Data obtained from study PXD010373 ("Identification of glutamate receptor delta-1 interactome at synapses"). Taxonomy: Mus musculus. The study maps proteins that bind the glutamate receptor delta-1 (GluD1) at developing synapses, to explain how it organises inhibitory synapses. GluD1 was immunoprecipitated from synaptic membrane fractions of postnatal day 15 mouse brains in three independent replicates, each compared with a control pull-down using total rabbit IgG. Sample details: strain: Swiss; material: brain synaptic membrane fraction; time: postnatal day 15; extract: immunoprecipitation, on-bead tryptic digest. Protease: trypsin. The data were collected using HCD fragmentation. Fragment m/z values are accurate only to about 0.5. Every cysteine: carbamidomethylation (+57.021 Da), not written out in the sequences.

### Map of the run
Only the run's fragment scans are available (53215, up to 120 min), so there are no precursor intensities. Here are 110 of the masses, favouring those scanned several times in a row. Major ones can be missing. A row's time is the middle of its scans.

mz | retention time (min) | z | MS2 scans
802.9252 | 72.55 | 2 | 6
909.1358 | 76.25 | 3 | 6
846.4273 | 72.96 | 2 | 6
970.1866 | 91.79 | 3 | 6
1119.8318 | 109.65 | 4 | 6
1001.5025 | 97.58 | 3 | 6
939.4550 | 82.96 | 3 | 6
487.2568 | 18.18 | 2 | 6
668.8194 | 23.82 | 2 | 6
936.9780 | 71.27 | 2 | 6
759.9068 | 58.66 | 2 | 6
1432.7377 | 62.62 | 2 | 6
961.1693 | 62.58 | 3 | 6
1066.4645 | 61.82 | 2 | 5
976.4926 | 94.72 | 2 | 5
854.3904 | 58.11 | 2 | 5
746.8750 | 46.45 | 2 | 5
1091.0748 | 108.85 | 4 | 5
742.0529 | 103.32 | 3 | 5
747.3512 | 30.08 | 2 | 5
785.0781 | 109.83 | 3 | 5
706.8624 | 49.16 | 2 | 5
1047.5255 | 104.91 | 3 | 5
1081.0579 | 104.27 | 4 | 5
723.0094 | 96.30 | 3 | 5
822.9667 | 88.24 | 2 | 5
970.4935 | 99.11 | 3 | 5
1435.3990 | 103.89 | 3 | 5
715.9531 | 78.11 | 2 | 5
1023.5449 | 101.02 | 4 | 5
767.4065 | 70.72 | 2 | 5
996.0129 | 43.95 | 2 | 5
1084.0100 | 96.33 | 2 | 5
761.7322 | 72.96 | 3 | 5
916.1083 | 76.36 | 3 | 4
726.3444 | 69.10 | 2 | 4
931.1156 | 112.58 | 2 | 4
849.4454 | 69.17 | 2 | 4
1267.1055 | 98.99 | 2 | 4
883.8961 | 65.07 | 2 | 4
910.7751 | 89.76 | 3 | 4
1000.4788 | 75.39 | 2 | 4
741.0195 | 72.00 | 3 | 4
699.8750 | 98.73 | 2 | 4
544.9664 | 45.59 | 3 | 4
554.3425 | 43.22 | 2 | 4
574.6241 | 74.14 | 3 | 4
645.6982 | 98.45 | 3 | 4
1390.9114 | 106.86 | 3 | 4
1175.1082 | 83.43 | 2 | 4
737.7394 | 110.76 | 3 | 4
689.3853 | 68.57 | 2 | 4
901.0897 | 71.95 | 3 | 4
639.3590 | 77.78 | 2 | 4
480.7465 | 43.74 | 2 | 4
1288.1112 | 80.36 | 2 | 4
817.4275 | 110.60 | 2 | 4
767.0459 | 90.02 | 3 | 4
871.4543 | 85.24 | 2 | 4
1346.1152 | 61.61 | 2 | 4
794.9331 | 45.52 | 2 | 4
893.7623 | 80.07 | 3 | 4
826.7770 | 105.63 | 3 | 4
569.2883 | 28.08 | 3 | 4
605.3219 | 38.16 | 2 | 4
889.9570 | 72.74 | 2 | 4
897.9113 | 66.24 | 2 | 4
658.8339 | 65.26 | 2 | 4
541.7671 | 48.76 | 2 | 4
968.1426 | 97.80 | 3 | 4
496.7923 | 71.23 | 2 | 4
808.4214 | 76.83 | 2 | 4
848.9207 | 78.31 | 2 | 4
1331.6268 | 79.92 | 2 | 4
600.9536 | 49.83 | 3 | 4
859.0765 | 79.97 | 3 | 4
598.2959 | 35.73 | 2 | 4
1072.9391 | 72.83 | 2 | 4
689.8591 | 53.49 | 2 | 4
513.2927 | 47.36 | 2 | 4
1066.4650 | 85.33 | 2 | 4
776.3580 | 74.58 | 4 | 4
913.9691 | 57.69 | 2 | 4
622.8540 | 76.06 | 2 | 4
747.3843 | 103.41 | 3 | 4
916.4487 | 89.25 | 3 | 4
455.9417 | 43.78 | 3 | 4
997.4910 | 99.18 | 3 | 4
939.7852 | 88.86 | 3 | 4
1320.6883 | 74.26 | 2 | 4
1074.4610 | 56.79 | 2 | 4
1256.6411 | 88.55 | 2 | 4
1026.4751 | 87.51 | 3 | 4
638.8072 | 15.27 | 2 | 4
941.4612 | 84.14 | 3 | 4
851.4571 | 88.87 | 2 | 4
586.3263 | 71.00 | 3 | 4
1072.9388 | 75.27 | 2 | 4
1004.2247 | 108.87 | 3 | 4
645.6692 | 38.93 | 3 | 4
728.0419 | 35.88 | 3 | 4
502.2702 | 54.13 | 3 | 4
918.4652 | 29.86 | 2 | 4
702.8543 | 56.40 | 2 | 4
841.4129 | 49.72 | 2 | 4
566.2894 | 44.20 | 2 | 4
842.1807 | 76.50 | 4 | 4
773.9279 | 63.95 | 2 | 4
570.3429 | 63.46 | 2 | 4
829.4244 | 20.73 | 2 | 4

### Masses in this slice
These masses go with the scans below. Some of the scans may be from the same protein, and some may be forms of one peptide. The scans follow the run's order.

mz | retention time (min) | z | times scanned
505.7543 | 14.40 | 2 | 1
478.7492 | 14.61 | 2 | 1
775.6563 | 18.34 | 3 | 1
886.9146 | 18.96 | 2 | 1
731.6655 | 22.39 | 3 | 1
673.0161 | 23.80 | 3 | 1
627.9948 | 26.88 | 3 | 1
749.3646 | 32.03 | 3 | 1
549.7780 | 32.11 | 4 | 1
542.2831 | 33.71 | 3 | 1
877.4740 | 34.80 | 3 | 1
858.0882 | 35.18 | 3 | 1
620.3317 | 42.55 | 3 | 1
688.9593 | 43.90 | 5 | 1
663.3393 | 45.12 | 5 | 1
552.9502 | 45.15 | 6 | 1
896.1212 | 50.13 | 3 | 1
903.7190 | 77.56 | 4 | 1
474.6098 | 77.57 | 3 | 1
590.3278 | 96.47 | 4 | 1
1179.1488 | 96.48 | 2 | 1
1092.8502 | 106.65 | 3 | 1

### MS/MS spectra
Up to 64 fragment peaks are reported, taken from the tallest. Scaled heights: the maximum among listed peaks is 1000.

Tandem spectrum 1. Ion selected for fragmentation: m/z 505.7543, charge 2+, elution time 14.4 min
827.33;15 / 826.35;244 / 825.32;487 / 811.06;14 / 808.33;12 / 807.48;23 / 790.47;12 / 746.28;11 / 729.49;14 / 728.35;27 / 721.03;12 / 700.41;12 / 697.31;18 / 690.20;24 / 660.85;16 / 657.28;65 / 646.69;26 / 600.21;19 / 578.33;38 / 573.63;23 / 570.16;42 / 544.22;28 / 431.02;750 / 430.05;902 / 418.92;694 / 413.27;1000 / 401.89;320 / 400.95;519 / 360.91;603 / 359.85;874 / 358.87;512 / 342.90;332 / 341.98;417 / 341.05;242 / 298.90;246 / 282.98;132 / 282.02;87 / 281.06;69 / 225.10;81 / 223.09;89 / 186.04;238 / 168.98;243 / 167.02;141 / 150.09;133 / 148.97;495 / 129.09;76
Putative peptide: GQPASHGQTK
Assignment confidence: high, 99%
Other candidates: none in contention
Fragment annotation: 129.09 [y1-H2O]; 168.98 [b2-NH3]; 186.04 [b2]; 282.98 [b3]; 413.27 [y8++]; 570.16 [y5]; 578.33 [b6]; 657.28 [y6]; 728.35 [y7]; 729.49 [y7 M+1]; 807.48 [y8-H2O]; 825.32 [y8]; 826.35 [y8 M+1]

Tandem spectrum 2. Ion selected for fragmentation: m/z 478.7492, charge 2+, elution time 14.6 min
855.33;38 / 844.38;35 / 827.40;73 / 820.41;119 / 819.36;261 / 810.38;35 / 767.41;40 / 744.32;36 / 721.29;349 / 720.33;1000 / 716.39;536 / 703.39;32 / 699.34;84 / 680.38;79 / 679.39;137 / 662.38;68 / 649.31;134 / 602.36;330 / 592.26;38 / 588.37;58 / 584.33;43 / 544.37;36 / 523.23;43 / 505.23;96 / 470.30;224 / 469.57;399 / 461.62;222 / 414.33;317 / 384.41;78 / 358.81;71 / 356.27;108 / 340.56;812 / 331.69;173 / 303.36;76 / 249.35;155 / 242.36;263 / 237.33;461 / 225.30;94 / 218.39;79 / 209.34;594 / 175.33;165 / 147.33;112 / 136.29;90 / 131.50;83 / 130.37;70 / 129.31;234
Putative peptide: HVAGSTQTR
Assignment confidence: high, 99%
Other candidates: none in contention
Fragment annotation: 469.57 [p-H2O++]; 505.23 [y4]; 592.26 [y5]; 649.31 [y6]; 703.39 [y7-NH3]; 720.33 [y7]; 721.29 [y7 M+1]; 819.36 [y8]; 820.41 [y8 M+1]

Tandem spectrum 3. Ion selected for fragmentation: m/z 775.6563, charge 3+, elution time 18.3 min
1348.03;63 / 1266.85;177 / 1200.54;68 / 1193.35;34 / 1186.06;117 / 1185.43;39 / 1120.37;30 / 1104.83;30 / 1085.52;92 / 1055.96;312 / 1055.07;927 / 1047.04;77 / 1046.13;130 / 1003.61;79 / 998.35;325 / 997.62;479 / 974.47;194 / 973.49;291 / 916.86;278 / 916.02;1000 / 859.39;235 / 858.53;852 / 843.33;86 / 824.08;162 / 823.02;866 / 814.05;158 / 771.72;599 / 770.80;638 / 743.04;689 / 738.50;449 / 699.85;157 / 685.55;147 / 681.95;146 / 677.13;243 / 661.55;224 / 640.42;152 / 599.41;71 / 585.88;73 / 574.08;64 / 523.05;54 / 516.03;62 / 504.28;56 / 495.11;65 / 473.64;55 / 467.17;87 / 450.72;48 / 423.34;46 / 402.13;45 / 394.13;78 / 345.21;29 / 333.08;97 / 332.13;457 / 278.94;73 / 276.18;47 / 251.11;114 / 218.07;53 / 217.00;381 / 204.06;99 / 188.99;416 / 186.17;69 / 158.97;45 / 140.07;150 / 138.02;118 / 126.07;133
Putative peptide: SEDYDAGGSQDDEGSHDRGISK
Assignment confidence: fairly high, 90%
Other candidates: none in contention
Fragment annotation: 188.99 [a2]; 217.00 [b2]; 332.13 [b3]; 467.17 [a4]; 495.11 [b4]; 685.55 [b13++]; 738.50 [b7]; 814.05 [y16-H2O++]; 823.02 [y16++]; 858.53 [y17++]; 916.02 [y18++]; 997.62 [y19++]; 1046.13 [y20-H2O++ or b20++]; 1055.07 [y20++]; 1085.52 [y10]; 1200.54 [y11]

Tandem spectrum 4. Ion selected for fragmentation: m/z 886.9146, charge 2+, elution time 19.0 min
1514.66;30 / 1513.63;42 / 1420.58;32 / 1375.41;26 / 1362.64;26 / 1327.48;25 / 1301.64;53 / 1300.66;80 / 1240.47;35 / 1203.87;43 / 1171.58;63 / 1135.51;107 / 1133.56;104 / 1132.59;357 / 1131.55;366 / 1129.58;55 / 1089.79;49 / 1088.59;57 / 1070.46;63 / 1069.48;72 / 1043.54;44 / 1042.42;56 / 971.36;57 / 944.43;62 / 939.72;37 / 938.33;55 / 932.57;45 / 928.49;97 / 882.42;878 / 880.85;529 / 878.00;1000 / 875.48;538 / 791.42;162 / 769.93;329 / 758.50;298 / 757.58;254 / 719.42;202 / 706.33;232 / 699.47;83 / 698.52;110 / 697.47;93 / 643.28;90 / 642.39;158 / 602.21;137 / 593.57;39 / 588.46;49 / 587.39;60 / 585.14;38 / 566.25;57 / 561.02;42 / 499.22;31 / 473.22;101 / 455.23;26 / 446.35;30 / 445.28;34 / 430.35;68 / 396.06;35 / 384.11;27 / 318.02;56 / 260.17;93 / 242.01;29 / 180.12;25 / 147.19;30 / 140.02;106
Putative peptide: SFTHEQDSHGNSSVIK
Assignment confidence: high, 99%
Other candidates: none in contention
Fragment annotation: 147.19 [y1]; 260.17 [y2]; 318.02 [b3-H2O]; 445.28 [a4]; 446.35 [y4]; 455.23 [b4-H2O]; 473.22 [b4]; 602.21 [b5]; 719.42 [y13++]; 757.58 [b14++]; 769.93 [y14++]; 878.00 [p-H2O++]; 928.49 [y9]; 1069.48 [b9]; 1171.58 [y11]; 1240.47 [b11]; 1300.66 [y12]; 1301.64 [y12 M+1]; 1327.48 [b12]; 1420.58 [y13-NH3]; 1513.63 [b14]; 1514.66 [b14 M+1]

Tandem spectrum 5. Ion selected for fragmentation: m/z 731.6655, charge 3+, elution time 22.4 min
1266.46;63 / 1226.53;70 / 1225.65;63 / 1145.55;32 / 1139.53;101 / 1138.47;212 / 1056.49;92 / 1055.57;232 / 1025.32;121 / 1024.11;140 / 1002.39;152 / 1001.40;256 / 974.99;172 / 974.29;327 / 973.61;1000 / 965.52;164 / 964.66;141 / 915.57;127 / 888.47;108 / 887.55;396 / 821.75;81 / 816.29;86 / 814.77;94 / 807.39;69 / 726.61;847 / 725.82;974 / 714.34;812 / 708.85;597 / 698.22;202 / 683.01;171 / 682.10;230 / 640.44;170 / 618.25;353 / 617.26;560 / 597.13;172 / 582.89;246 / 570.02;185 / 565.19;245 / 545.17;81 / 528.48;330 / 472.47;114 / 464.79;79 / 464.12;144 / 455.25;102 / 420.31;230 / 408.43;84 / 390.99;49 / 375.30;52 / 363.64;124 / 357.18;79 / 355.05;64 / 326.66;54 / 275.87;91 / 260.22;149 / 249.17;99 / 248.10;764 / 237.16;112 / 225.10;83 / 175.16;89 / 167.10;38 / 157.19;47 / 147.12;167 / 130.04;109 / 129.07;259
Putative peptide: REAAHSFQQHSTFMDGDTK
Assignment confidence: high, 99%
Other candidates: none in contention
Fragment annotation: 129.07 [a1 or y1-H2O]; 147.12 [y1]; 248.10 [y2]; 326.66 [b6++]; 357.18 [b3]; 420.31 [y4]; 464.12 [b8++]; 528.48 [b9++]; 565.19 [b5]; 570.02 [y10++]; 597.13 [b10++]; 640.44 [b11++]; 698.22 [y12++]; 725.82 [p-H2O+++]; 814.77 [y14++]; 887.55 [b15++]; 964.66 [b17-H2O++]; 973.61 [b17++]; 1001.40 [y9]; 1002.39 [y9 M+1]; 1024.11 [b18++]; 1055.57 [b9]; 1056.49 [b9 M+1]; 1138.47 [y10]; 1139.53 [y10 M+1]; 1266.46 [y11]

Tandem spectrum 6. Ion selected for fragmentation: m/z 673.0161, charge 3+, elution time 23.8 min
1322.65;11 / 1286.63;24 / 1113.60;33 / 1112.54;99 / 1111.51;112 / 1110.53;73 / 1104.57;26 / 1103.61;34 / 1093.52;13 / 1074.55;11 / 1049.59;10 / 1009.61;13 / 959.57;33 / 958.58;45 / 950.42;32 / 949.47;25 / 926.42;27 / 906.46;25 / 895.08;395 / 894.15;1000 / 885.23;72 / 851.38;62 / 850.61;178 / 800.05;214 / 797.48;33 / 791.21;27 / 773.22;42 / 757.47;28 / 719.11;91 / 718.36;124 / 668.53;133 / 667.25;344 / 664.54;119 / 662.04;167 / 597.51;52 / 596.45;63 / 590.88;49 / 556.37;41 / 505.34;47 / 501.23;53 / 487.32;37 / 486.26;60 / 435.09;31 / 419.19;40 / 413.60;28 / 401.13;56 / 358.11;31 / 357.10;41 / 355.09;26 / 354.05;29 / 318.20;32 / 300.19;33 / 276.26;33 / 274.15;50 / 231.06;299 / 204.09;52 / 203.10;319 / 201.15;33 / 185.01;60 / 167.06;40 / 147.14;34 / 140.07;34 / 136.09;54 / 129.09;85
Putative peptide: TESTYLAEIHRQSPKEK
Assignment confidence: high, 99%
Other candidates: none in contention
Fragment annotation: 129.09 [y1-H2O]; 136.09 [imm Y]; 147.14 [y1]; 203.10 [a2]; 231.06 [b2]; 276.26 [y2]; 318.20 [b3]; 401.13 [b4-H2O]; 419.19 [b4]; 501.23 [y4]; 662.04 [y11++]; 667.25 [p-H2O+++]; 718.36 [y12++]; 800.05 [y13++]; 850.61 [y14++]; 894.15 [y15++]; 958.58 [y16++]; 1009.61 [y8]; 1322.65 [y11]

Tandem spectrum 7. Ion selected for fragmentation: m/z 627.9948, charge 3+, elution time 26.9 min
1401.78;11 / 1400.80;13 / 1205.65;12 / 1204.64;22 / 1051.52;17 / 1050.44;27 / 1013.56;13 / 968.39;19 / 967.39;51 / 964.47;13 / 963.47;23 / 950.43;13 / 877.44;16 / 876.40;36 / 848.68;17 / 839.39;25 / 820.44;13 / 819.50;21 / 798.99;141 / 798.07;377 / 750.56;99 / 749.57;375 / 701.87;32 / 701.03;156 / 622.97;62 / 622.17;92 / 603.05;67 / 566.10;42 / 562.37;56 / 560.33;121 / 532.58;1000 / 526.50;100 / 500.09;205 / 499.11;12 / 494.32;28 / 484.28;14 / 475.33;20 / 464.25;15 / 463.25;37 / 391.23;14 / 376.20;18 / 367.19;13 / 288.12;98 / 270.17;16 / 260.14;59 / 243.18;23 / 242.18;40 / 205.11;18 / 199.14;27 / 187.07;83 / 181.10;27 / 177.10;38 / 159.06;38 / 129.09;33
Putative peptide: DATPPPVPAERPSYKEK
Assignment confidence: fairly high, 90%
Other candidates: none in contention
Fragment annotation: 129.09 [y1-H2O]; 159.06 [a2]; 187.07 [b2]; 260.14 [a3]; 288.12 [b3]; 500.09 [y13+++]; 526.50 [y14-H2O+++]; 532.58 [y14+++]; 560.33 [y15-H2O+++ or y15-NH3+++]; 603.05 [y10++]; 622.17 [p-H2O+++]; 701.03 [y12++]; 749.57 [y13++]; 798.07 [y14++]; 839.39 [y15-H2O++]; 1204.64 [y10]; 1205.65 [y10 M+1]; 1400.80 [y12]; 1401.78 [y12 M+1]

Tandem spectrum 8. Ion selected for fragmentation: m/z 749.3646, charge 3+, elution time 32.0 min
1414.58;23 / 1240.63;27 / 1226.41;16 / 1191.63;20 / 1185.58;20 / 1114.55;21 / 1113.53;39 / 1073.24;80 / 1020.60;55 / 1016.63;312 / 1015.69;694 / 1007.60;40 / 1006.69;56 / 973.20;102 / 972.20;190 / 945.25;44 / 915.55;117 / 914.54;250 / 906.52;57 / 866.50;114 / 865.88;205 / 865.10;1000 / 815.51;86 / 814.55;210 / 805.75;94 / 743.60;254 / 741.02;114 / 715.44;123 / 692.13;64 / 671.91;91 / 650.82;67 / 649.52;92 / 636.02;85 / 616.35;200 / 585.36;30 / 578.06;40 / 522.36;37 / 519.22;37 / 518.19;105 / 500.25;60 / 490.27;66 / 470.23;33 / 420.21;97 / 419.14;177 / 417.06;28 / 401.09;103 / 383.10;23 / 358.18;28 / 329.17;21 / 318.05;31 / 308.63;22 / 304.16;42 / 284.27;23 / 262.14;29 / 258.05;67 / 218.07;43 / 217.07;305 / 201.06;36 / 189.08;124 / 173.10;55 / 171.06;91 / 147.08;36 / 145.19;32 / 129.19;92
Putative peptide: TDSDVTQAQQEKAEVPVSADK
Assignment confidence: high, 99%
Other candidates: none in contention
Fragment annotation: 129.19 [y1-H2O]; 147.08 [y1]; 189.08 [a2]; 217.07 [b2]; 262.14 [y2]; 304.16 [b3]; 308.63 [y6++]; 358.18 [y7++]; 401.09 [b4-H2O]; 419.14 [b4]; 420.21 [y4]; 490.27 [a5]; 500.25 [b5-H2O]; 518.19 [b5]; 522.36 [y10++]; 616.35 [y6]; 650.82 [y12++]; 715.44 [y7]; 743.60 [p-H2O+++]; 814.55 [y15++]; 865.10 [y16++]; 914.54 [y17++]; 972.20 [y18++]; 1006.69 [y19-H2O++]; 1015.69 [y19++]; 1073.24 [y20++]; 1185.58 [b11-H2O]

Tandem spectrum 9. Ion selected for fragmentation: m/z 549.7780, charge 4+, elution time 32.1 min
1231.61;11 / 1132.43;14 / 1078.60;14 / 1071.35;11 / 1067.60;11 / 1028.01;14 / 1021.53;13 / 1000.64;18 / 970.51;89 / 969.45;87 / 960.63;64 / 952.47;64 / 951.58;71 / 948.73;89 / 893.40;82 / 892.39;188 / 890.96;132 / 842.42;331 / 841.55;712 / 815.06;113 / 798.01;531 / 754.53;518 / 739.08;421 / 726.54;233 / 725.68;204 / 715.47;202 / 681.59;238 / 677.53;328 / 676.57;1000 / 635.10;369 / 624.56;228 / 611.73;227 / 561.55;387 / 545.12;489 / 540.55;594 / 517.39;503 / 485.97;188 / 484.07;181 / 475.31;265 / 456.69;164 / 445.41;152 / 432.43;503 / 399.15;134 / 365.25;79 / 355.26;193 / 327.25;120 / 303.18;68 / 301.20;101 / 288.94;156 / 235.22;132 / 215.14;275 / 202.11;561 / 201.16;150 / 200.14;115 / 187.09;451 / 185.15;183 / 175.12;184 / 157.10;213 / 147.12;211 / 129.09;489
Putative peptide: SNVDVSSGVEDEDPKRPLPR
Assignment confidence: high, 99%
Other candidates: none in contention
Fragment annotation: 157.10 [y1-H2O]; 175.12 [y1]; 185.15 [b2-NH3]; 202.11 [b2]; 301.20 [b3]; 399.15 [b4-NH3]; 432.43 [y7++]; 545.12 [b11++]; 561.55 [y15+++]; 611.73 [y10++]; 676.57 [y11++]; 754.53 [y13++]; 798.01 [y14++]; 841.55 [y15++]; 890.96 [y16++]; 948.73 [y17++]; 960.63 [y8-H2O]

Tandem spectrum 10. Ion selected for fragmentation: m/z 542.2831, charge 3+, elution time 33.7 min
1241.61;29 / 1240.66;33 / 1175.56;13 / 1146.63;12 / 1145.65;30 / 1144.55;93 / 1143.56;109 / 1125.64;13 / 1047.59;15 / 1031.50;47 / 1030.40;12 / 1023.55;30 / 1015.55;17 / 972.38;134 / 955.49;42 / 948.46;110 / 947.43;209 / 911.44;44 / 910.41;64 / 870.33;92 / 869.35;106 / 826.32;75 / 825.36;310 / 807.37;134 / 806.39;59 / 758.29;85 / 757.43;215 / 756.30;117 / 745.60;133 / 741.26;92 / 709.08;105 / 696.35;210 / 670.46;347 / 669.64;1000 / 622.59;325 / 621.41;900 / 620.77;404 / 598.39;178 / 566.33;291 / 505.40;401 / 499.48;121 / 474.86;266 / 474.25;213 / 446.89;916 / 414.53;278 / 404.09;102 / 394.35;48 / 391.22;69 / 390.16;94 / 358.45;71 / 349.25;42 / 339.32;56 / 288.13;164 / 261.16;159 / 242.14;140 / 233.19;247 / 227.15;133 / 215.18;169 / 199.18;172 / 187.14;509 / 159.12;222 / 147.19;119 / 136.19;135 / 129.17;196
Compared with scan 7, this peptide measures about 257.14 Da lighter. Shared peaks include that scan's b2 and b3. Moved by the same mass, divided by the ion's charge: that scan's y10 to 947.43 (y8 here), y10++ to 474.25 (y8++ here), y12 to 1143.56 (y10 here), y13++ to 620.77 (y11++ here), y14++ to 669.64 (y12++ here).
Putative peptide: DATPPPVPAERPSYK
Assignment confidence: high, 99%
Other candidates: none in contention
Fragment annotation: 129.17 [y1-H2O]; 136.19 [imm Y]; 147.19 [y1]; 159.12 [a2]; 187.14 [b2]; 199.18 [y3++]; 288.13 [b3]; 390.16 [y6++]; 414.53 [y11+++ or b9-H2O++]; 446.89 [y12+++]; 474.25 [y8++]; 566.33 [b11++]; 620.77 [y11++]; 669.64 [y12++]; 757.43 [b8-H2O]; 758.29 [b8-H2O M+1]; 947.43 [y8]; 948.46 [y8 M+1]; 1143.56 [y10]; 1144.55 [y10 M+1]; 1240.66 [y11]; 1241.61 [y11 M+1]

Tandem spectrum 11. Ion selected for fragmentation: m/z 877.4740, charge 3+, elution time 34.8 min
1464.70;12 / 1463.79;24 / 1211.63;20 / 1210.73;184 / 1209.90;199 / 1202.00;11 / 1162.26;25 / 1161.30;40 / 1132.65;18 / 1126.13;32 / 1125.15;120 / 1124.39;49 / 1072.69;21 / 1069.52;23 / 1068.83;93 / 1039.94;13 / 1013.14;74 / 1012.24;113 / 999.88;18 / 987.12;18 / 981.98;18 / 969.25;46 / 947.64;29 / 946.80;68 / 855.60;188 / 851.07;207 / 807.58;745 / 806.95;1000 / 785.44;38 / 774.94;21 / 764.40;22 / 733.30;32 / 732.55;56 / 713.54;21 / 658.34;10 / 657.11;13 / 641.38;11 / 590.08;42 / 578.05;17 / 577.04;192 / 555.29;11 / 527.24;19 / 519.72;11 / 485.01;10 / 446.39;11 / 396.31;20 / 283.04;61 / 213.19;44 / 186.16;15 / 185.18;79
Putative peptide: VLPGQIMLQSHASQRPSKPEVAEK
Assignment confidence: fairly high, 90%
Other candidates: none in contention
Fragment annotation: 185.18 [a2]; 213.19 [b2]; 806.95 [y22+++]; 946.80 [y17++]; 1012.24 [y18++]; 1068.83 [y19++]; 1161.30 [y21++]; 1209.90 [y22++]

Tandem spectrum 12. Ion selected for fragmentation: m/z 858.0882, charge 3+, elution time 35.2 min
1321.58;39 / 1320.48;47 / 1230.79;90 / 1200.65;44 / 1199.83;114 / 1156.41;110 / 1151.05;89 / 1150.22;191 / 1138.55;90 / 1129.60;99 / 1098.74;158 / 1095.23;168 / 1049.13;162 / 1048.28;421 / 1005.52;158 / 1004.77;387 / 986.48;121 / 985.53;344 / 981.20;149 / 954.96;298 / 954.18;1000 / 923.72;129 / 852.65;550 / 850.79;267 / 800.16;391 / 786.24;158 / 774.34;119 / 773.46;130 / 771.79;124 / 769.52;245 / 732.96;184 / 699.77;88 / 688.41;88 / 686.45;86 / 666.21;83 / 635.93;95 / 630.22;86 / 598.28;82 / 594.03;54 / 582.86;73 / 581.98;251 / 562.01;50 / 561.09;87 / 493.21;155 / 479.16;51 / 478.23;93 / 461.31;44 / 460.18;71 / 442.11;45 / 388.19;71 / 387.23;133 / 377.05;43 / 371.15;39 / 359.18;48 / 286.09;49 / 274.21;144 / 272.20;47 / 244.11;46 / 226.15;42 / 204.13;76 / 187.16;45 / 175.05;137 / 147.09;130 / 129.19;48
Putative peptide: SSSDTSTPEELKVHEGDLRTEVR
Assignment confidence: fairly high, 90%
Other candidates: none in contention
Fragment annotation: 147.09 [a2]; 175.05 [y1 or b2]; 244.11 [b3-H2O]; 274.21 [y2]; 359.18 [b4-H2O]; 377.05 [b4]; 387.23 [y6++]; 460.18 [b5-H2O]; 478.23 [b5]; 561.09 [y14+++]; 666.21 [b7]; 732.96 [y19+++]; 773.46 [y6]; 800.16 [y21+++ or b22+++]; 954.18 [y16++]; 1004.77 [y17++]; 1048.28 [y18++]; 1098.74 [y19++]; 1150.22 [b21++]; 1156.41 [y20++]; 1199.83 [y21++ or b22++]

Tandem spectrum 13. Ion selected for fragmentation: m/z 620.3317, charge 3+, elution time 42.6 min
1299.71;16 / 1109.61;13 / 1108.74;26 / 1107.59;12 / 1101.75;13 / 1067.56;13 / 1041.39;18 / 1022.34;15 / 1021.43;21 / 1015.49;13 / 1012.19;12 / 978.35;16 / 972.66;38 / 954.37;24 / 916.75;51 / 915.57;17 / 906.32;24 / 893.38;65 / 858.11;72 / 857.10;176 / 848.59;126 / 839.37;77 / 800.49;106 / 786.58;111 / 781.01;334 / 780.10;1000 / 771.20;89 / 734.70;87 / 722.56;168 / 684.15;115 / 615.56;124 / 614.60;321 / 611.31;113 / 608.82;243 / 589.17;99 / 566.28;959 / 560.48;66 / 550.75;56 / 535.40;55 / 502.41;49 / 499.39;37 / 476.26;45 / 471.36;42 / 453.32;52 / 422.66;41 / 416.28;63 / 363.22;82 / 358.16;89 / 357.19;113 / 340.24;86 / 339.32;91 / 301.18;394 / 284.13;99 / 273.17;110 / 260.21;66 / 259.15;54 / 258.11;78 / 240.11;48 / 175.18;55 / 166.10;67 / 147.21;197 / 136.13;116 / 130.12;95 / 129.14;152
Putative peptide: YHDTELQKWREIIK
Assignment confidence: high, 99%
Other candidates: none in contention
Fragment annotation: 129.14 [y1-H2O]; 136.13 [imm Y]; 147.21 [y1]; 260.21 [y2]; 273.17 [a2]; 301.18 [b2]; 339.32 [b8+++]; 416.28 [b3]; 422.66 [y6++]; 502.41 [y4]; 550.75 [y8++]; 566.28 [y13+++]; 614.60 [p-H2O+++]; 722.56 [y11++]; 734.70 [b11-H2O++]; 771.20 [y12-H2O++]; 780.10 [y12++]; 800.49 [b12++]; 839.37 [y13-H2O++]; 857.10 [b13++]; 972.66 [y7]; 1015.49 [b8]

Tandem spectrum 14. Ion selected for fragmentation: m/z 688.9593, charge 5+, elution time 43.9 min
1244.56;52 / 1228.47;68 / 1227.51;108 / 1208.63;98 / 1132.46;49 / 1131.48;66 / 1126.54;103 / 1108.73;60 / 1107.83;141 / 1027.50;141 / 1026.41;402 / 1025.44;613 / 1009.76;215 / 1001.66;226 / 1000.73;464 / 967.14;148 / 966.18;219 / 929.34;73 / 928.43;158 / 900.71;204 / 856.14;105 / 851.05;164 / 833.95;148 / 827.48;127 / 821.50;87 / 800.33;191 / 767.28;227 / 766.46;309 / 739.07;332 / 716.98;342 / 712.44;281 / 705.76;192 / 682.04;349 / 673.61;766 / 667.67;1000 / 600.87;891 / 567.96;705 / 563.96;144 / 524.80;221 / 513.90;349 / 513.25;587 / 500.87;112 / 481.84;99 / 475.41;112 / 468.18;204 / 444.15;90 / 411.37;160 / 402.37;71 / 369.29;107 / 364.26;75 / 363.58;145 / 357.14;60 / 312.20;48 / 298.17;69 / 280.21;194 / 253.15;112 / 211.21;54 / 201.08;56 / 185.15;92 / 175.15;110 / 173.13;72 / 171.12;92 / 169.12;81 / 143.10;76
Putative peptide: KRPHAHLRVPHLEEVMSPVTTPTDEDVGHR
Assignment confidence: high, 99%
Other candidates: none in contention
Fragment annotation: 143.10 [b2++]; 175.15 [y1]; 185.15 [y3++]; 312.20 [y2]; 369.29 [y3]; 468.18 [y4]; 513.25 [y9++]; 563.96 [y10++]; 600.87 [b15+++]; 673.61 [b17+++]; 705.76 [b18+++]; 712.44 [y6 or y13++]; 739.07 [b19+++]; 821.50 [y15++]; 827.48 [y7]; 851.05 [b14++]; 900.71 [b15++]; 928.43 [y8]; 929.34 [y8 M+1]; 966.18 [b16++]; 1009.76 [b17++]; 1025.44 [y9]; 1026.41 [y9 M+1]; 1107.83 [b19++]; 1126.54 [y10]; 1208.63 [b21++]; 1227.51 [y11]; 1228.47 [y11 M+1]

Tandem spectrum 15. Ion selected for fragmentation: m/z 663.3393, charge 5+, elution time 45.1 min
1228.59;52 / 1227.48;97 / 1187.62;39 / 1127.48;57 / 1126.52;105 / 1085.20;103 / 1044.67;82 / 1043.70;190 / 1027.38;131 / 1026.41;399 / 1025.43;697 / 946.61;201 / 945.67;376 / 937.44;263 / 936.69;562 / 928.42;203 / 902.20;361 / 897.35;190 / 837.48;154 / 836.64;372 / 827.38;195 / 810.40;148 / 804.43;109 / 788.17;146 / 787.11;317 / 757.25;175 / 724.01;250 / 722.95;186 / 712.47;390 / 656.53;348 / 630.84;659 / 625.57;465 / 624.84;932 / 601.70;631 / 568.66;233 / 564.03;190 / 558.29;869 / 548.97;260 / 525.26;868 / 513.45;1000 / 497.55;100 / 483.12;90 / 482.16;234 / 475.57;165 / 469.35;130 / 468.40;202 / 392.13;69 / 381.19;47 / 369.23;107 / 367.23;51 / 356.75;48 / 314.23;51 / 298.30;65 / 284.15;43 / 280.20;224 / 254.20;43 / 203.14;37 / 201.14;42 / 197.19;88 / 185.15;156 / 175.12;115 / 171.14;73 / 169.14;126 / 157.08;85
Relative to scan 14, this peptide measures about 128.10 Da lighter. Shared peaks include scan 14's y4, y7, y8, y9, y9++, y10, y10++ and y11. Shifted by that mass, divided by the ion's charge: scan 14's b14++ to 787.11 (b13++ here), b15++ to 836.64 (b14++ here), b15+++ to 558.29 (b14+++ here), b16++ to 902.20 (b15++ here), b17++ to 945.67 (b16++ here).
Putative peptide: RPHAHLRVPHLEEVMSPVTTPTDEDVGHR
Assignment confidence: high, 99%
Other candidates: none in contention
Fragment annotation: 157.08 [y1-H2O or y2++]; 175.12 [y1]; 185.15 [y3++]; 254.20 [b2]; 369.23 [y3]; 468.40 [y4]; 513.45 [y9++]; 558.29 [b14+++]; 564.03 [y10++]; 601.70 [b10++ or b15+++]; 630.84 [b16+++]; 712.47 [y6 or b6]; 787.11 [b13++]; 827.38 [y7]; 836.64 [b14++]; 902.20 [b15++]; 928.42 [y8]; 936.69 [b16-H2O++]; 945.67 [b16++]; 1025.43 [y9]; 1026.41 [y9 M+1]; 1043.70 [b18++]; 1085.20 [b19-H2O++]; 1126.52 [y10]; 1127.48 [y10 M+1]; 1227.48 [y11]; 1228.59 [y11 M+1]

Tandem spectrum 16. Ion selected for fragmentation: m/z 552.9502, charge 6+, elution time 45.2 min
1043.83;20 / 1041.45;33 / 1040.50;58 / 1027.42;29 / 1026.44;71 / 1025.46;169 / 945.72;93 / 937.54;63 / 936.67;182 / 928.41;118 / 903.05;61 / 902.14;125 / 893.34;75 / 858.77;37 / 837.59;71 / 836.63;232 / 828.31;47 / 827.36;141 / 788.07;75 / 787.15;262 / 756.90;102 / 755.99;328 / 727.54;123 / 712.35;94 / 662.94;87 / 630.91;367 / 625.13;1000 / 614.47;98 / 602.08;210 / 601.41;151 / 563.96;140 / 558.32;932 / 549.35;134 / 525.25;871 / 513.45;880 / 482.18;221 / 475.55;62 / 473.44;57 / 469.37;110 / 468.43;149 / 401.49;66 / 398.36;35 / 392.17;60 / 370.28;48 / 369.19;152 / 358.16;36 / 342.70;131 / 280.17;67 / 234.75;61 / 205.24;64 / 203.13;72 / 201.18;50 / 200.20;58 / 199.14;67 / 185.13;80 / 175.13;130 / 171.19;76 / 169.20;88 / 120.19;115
The same neutral mass as scan 15, at another charge and at about the same time. Shared peaks include scan 15's y3, y3++, y4, y7, y8, y9, y9++ and y10++.
Putative peptide: RPHAHLRVPHLEEVMSPVTTPTDEDVGHR
Assignment confidence: high, 99%
Other candidates: none in contention
Fragment annotation: 175.13 [y1]; 185.13 [y3++]; 234.75 [y4++]; 369.19 [y3]; 370.28 [y3 M+1]; 468.43 [y4]; 513.45 [y9++]; 558.32 [b14+++]; 563.96 [y10++]; 601.41 [b10++]; 614.47 [y11++]; 630.91 [b16+++]; 712.35 [y6 or b6]; 755.99 [y14++]; 787.15 [b13++]; 827.36 [y7]; 828.31 [y7 M+1]; 836.63 [b14++]; 902.14 [b15++]; 928.41 [y8]; 936.67 [b16-H2O++]; 945.72 [b16++]; 1025.46 [y9]; 1026.44 [y9 M+1]; 1043.83 [b18++]

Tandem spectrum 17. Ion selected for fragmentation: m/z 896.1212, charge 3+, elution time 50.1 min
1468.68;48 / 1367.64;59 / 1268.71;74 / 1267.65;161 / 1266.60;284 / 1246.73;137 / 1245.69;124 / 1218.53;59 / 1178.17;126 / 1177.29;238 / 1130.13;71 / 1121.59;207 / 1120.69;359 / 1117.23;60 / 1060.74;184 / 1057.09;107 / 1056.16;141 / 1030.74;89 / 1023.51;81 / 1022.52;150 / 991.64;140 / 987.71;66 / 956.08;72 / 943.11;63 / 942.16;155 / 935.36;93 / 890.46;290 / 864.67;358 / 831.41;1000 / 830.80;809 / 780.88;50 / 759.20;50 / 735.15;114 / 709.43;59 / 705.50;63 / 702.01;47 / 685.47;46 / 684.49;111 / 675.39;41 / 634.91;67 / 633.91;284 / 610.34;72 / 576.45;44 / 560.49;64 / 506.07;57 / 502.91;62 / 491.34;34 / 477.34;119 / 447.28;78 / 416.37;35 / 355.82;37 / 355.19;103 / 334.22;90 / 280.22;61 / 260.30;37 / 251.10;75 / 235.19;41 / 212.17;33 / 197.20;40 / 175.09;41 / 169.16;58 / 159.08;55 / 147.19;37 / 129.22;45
Putative peptide: VPHLEEVMSPVTTPTDEDVGHRIK
Assignment confidence: high, 99%
Other candidates: none in contention
Fragment annotation: 129.22 [y1-H2O]; 147.19 [y1]; 169.16 [a2]; 197.20 [b2]; 260.30 [y2]; 334.22 [b3]; 355.19 [y6++]; 416.37 [y3]; 447.28 [b4]; 477.34 [y8++]; 560.49 [b10++]; 576.45 [b5]; 610.34 [y5]; 633.91 [y11++]; 675.39 [y12-H2O++]; 684.49 [y12++]; 702.01 [b13-H2O++]; 705.50 [b6]; 709.43 [y6]; 735.15 [y13++]; 830.80 [y22+++]; 890.46 [p-H2O+++]; 935.36 [b8]; 942.16 [y17++]; 991.64 [y18++]; 1022.52 [b9]; 1023.51 [b9 M+1]; 1056.16 [y19++]; 1120.69 [y20++]; 1177.29 [y21++]; 1218.53 [b11]; 1245.69 [y22++]; 1266.60 [y11]; 1267.65 [y11 M+1]; 1367.64 [y12]; 1468.68 [y13]

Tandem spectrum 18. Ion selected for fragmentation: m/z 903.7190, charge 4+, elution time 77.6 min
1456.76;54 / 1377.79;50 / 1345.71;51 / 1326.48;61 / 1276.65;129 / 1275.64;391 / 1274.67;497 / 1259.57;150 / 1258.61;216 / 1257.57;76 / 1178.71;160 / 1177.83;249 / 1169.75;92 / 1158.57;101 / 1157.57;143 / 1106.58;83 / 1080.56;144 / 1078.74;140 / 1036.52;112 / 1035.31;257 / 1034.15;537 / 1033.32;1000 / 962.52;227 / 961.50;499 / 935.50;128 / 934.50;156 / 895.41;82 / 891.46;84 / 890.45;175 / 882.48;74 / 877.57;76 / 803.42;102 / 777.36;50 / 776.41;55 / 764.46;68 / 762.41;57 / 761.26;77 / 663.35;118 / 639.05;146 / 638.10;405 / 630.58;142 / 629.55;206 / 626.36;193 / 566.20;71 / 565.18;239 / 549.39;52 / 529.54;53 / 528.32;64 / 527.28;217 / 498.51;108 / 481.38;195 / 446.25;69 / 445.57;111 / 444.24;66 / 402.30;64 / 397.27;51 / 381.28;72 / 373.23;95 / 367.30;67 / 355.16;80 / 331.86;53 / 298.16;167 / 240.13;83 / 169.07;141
Putative peptide: unassigned

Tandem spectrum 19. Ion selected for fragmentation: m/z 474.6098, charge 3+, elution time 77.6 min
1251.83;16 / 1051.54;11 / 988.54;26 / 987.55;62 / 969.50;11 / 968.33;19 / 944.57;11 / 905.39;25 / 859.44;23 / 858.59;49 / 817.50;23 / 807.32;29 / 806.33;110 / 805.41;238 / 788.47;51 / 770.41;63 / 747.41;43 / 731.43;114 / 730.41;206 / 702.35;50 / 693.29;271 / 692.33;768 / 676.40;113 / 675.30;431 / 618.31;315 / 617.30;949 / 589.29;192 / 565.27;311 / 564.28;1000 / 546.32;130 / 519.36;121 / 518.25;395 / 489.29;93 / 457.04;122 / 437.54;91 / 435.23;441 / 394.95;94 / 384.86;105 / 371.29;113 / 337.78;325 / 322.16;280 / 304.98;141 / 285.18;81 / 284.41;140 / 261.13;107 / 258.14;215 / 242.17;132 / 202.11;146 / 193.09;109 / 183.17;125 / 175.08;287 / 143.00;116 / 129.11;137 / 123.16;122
Putative peptide: KEFLVLQEIFR
Assignment confidence: high, 98%
Other candidates: none in contention
Fragment annotation: 175.08 [y1]; 258.14 [b2]; 322.16 [y2]; 337.78 [y5-H2O++]; 435.23 [y3]; 518.25 [b4]; 519.36 [b4 M+1]; 546.32 [y4-H2O]; 564.28 [y4]; 565.27 [y4 M+1]; 617.30 [b5]; 618.31 [b5 M+1]; 675.30 [y5-NH3]; 676.40 [y5-NH3 M+1]; 692.33 [y5]; 693.29 [y5 M+1]; 730.41 [b6]; 731.43 [b6 M+1]; 788.47 [y6-NH3]; 805.41 [y6]; 806.33 [y6 M+1]; 858.59 [b7]; 859.44 [b7 M+1]; 987.55 [b8]; 988.54 [b8 M+1]

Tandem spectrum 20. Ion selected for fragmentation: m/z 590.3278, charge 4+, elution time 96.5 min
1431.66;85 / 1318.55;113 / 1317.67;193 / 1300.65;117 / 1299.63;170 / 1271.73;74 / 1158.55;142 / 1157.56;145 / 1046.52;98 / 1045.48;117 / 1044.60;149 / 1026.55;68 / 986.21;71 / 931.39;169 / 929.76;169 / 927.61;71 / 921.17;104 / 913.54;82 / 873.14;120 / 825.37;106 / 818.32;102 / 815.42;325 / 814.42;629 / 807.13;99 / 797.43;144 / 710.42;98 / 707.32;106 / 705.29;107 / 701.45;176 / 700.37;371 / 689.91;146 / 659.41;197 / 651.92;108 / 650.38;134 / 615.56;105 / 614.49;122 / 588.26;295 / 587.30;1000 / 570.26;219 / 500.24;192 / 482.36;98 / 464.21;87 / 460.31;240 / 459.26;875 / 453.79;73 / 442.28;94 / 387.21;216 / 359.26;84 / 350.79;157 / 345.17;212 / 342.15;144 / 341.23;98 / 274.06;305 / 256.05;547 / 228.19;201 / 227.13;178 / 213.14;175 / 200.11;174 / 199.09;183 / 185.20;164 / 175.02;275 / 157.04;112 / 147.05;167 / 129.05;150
Putative peptide: SSVLLLDQMKDSLINLQNGIR with an M+1 precursor
Assignment confidence: high, 99%
Other candidates: none in contention
Fragment annotation: 147.05 [a2]; 157.04 [b2-H2O or y1-H2O]; 175.02 [b2 or y1]; 256.05 [b3-H2O]; 274.06 [b3]; 345.17 [y3]; 350.79 [y6++]; 387.21 [b4]; 459.26 [y4]; 460.31 [y4 M+1]; 464.21 [y8++]; 500.24 [b5]; 570.26 [y5-NH3]; 587.30 [y5]; 588.26 [y5 M+1]; 650.38 [b12-H2O++]; 659.41 [b12++]; 700.37 [y6]; 701.45 [y6 M+1]; 707.32 [b13-NH3++ or b13-H2O++]; 710.42 [b7-H2O]; 797.43 [y7-NH3]; 814.42 [y7]; 873.14 [y15++]; 927.61 [y8]; 929.76 [y16++]; 986.21 [y17++]; 1026.55 [b19-H2O++]; 1299.63 [b12-H2O]; 1300.65 [b12-H2O M+1]; 1317.67 [b12]; 1318.55 [b12 M+1]

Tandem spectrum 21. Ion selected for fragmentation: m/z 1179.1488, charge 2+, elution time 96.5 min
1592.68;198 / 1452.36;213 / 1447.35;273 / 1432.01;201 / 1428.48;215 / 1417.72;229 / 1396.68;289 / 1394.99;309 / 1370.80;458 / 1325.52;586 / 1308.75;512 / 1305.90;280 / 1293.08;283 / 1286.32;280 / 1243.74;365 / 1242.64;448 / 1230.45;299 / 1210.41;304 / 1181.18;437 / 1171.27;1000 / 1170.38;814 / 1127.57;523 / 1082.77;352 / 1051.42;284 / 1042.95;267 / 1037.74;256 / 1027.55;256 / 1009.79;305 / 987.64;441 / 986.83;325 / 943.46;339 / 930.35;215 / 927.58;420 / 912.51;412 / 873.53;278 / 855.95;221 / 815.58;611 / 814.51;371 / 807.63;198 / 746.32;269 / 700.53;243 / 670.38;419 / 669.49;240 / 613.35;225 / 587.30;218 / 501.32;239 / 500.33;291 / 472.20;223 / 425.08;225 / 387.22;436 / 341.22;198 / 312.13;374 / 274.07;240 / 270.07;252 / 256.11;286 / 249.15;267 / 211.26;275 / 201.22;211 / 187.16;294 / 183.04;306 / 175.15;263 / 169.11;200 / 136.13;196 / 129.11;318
Putative peptide: SSVLLLDQMKDSLINLQNGIR
Assignment confidence: high, 99%
Other candidates: none in contention
Fragment annotation: 175.15 [y1 or b2]; 256.11 [b3-H2O]; 274.07 [b3]; 387.22 [b4]; 500.33 [b5]; 587.30 [y5]; 613.35 [b6]; 700.53 [y6 or a7]; 814.51 [y7]; 815.58 [y14++]; 927.58 [y8]; 987.64 [b9]; 1127.57 [y10]; 1170.38 [p-H2O++]; 1242.64 [y11]; 1243.74 [y11 M+1]; 1370.80 [y12]

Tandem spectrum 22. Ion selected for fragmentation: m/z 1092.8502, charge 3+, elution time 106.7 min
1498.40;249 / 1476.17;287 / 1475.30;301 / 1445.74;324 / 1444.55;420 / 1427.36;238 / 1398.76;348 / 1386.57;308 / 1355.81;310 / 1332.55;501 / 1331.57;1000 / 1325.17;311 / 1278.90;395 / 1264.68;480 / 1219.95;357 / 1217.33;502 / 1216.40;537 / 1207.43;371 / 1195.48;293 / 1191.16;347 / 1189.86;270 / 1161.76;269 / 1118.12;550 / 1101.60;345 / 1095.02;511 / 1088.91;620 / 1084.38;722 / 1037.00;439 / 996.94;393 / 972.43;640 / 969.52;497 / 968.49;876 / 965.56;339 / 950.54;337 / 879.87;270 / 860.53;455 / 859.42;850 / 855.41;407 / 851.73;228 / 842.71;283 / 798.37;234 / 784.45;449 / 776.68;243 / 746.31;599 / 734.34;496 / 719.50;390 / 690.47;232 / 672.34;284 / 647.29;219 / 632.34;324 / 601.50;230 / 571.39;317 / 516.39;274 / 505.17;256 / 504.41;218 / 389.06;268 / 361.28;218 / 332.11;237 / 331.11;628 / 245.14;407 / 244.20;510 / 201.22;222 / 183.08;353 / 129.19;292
Putative peptide: TPGLSQSLALSSDESLDMIDDEILDDGQSPK
Assignment confidence: fairly high, 90%
Other candidates: none in contention
Fragment annotation: 244.20 [y2]; 331.11 [y3]; 516.39 [y5]; 746.31 [y7]; 784.45 [b8]; 851.73 [b17++]; 855.41 [b9]; 859.42 [y8]; 860.53 [y8 M+1]; 968.49 [b10]; 969.52 [b10 M+1]; 972.43 [y9]; 1088.91 [b21++]; 1101.60 [y10]; 1216.40 [y11]; 1217.33 [y11 M+1]; 1331.57 [y12]; 1332.55 [y12 M+1]; 1386.57 [b14]; 1444.55 [y13]; 1445.74 [y13 M+1]

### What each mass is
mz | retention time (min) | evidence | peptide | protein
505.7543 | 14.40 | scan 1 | GQPASHGQTK | Mrpl3
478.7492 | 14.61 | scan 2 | HVAGSTQTR | Gramd1b
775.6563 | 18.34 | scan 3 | SEDYDAGGSQDDEGSHDRGISK | Btbd8
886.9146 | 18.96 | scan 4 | SFTHEQDSHGNSSVIK | Btbd8
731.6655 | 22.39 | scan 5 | REAAHSFQQHSTFMDGDTK | Btbd8
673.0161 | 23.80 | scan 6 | TESTYLAEIHRQSPKEK | Gramd1b
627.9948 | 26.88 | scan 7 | DATPPPVPAERPSYKEK | Dmxl2
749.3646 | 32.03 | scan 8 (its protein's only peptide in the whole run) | TDSDVTQAQQEKAEVPVSADK | Angel2 (rests on one peptide)
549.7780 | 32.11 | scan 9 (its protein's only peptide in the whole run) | SNVDVSSGVEDEDPKRPLPR | Pitpnm3 (rests on one peptide)
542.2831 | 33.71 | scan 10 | DATPPPVPAERPSYK | Dmxl2
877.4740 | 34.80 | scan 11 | VLPGQIMLQSHASQRPSKPEVAEK | Btbd8
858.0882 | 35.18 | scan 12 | SSSDTSTPEELKVHEGDLRTEVR | Btbd8
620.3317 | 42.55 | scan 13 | YHDTELQKWREIIK | Gramd1b
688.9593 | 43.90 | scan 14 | KRPHAHLRVPHLEEVMSPVTTPTDEDVGHR | Gramd1b
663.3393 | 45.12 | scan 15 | RPHAHLRVPHLEEVMSPVTTPTDEDVGHR | Gramd1b
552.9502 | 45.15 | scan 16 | RPHAHLRVPHLEEVMSPVTTPTDEDVGHR | Gramd1b
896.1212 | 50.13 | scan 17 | VPHLEEVMSPVTTPTDEDVGHRIK | Gramd1b
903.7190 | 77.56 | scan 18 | unlabelled | -
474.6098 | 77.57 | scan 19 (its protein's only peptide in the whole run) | KEFLVLQEIFR | Micu3 (rests on one peptide)
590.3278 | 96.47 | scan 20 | SSVLLLDQMKDSLINLQNGIR with an M+1 precursor | Gramd1b
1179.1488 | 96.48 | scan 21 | SSVLLLDQMKDSLINLQNGIR | Gramd1b
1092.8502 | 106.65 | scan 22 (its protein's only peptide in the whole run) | TPGLSQSLALSSDESLDMIDDEILDDGQSPK | Ppp1r9a (rests on one peptide)

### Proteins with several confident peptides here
- Scans 2, 6, 13, 14, 15, 16, 17, 20 and 21: 7 peptides of Protein Aster-B (Gramd1b, Q80TI0). These scans cover residues 538-554, 565-605 and 688-722 of its 738 residues.
- Scans 3, 4, 5, 11 and 12: 5 peptides of BTB/POZ domain-containing protein 8 (Btbd8, D3YUB6). These scans cover residues 788-803, 925-948, 1226-1247, 1260-1282 and 1518-1536 of its 1751 residues.
- Scans 7 and 10: 2 peptides of DmX-like protein 2 (Dmxl2, Q8BPN8). These scans cover residues 2427-2443 of its 3032 residues.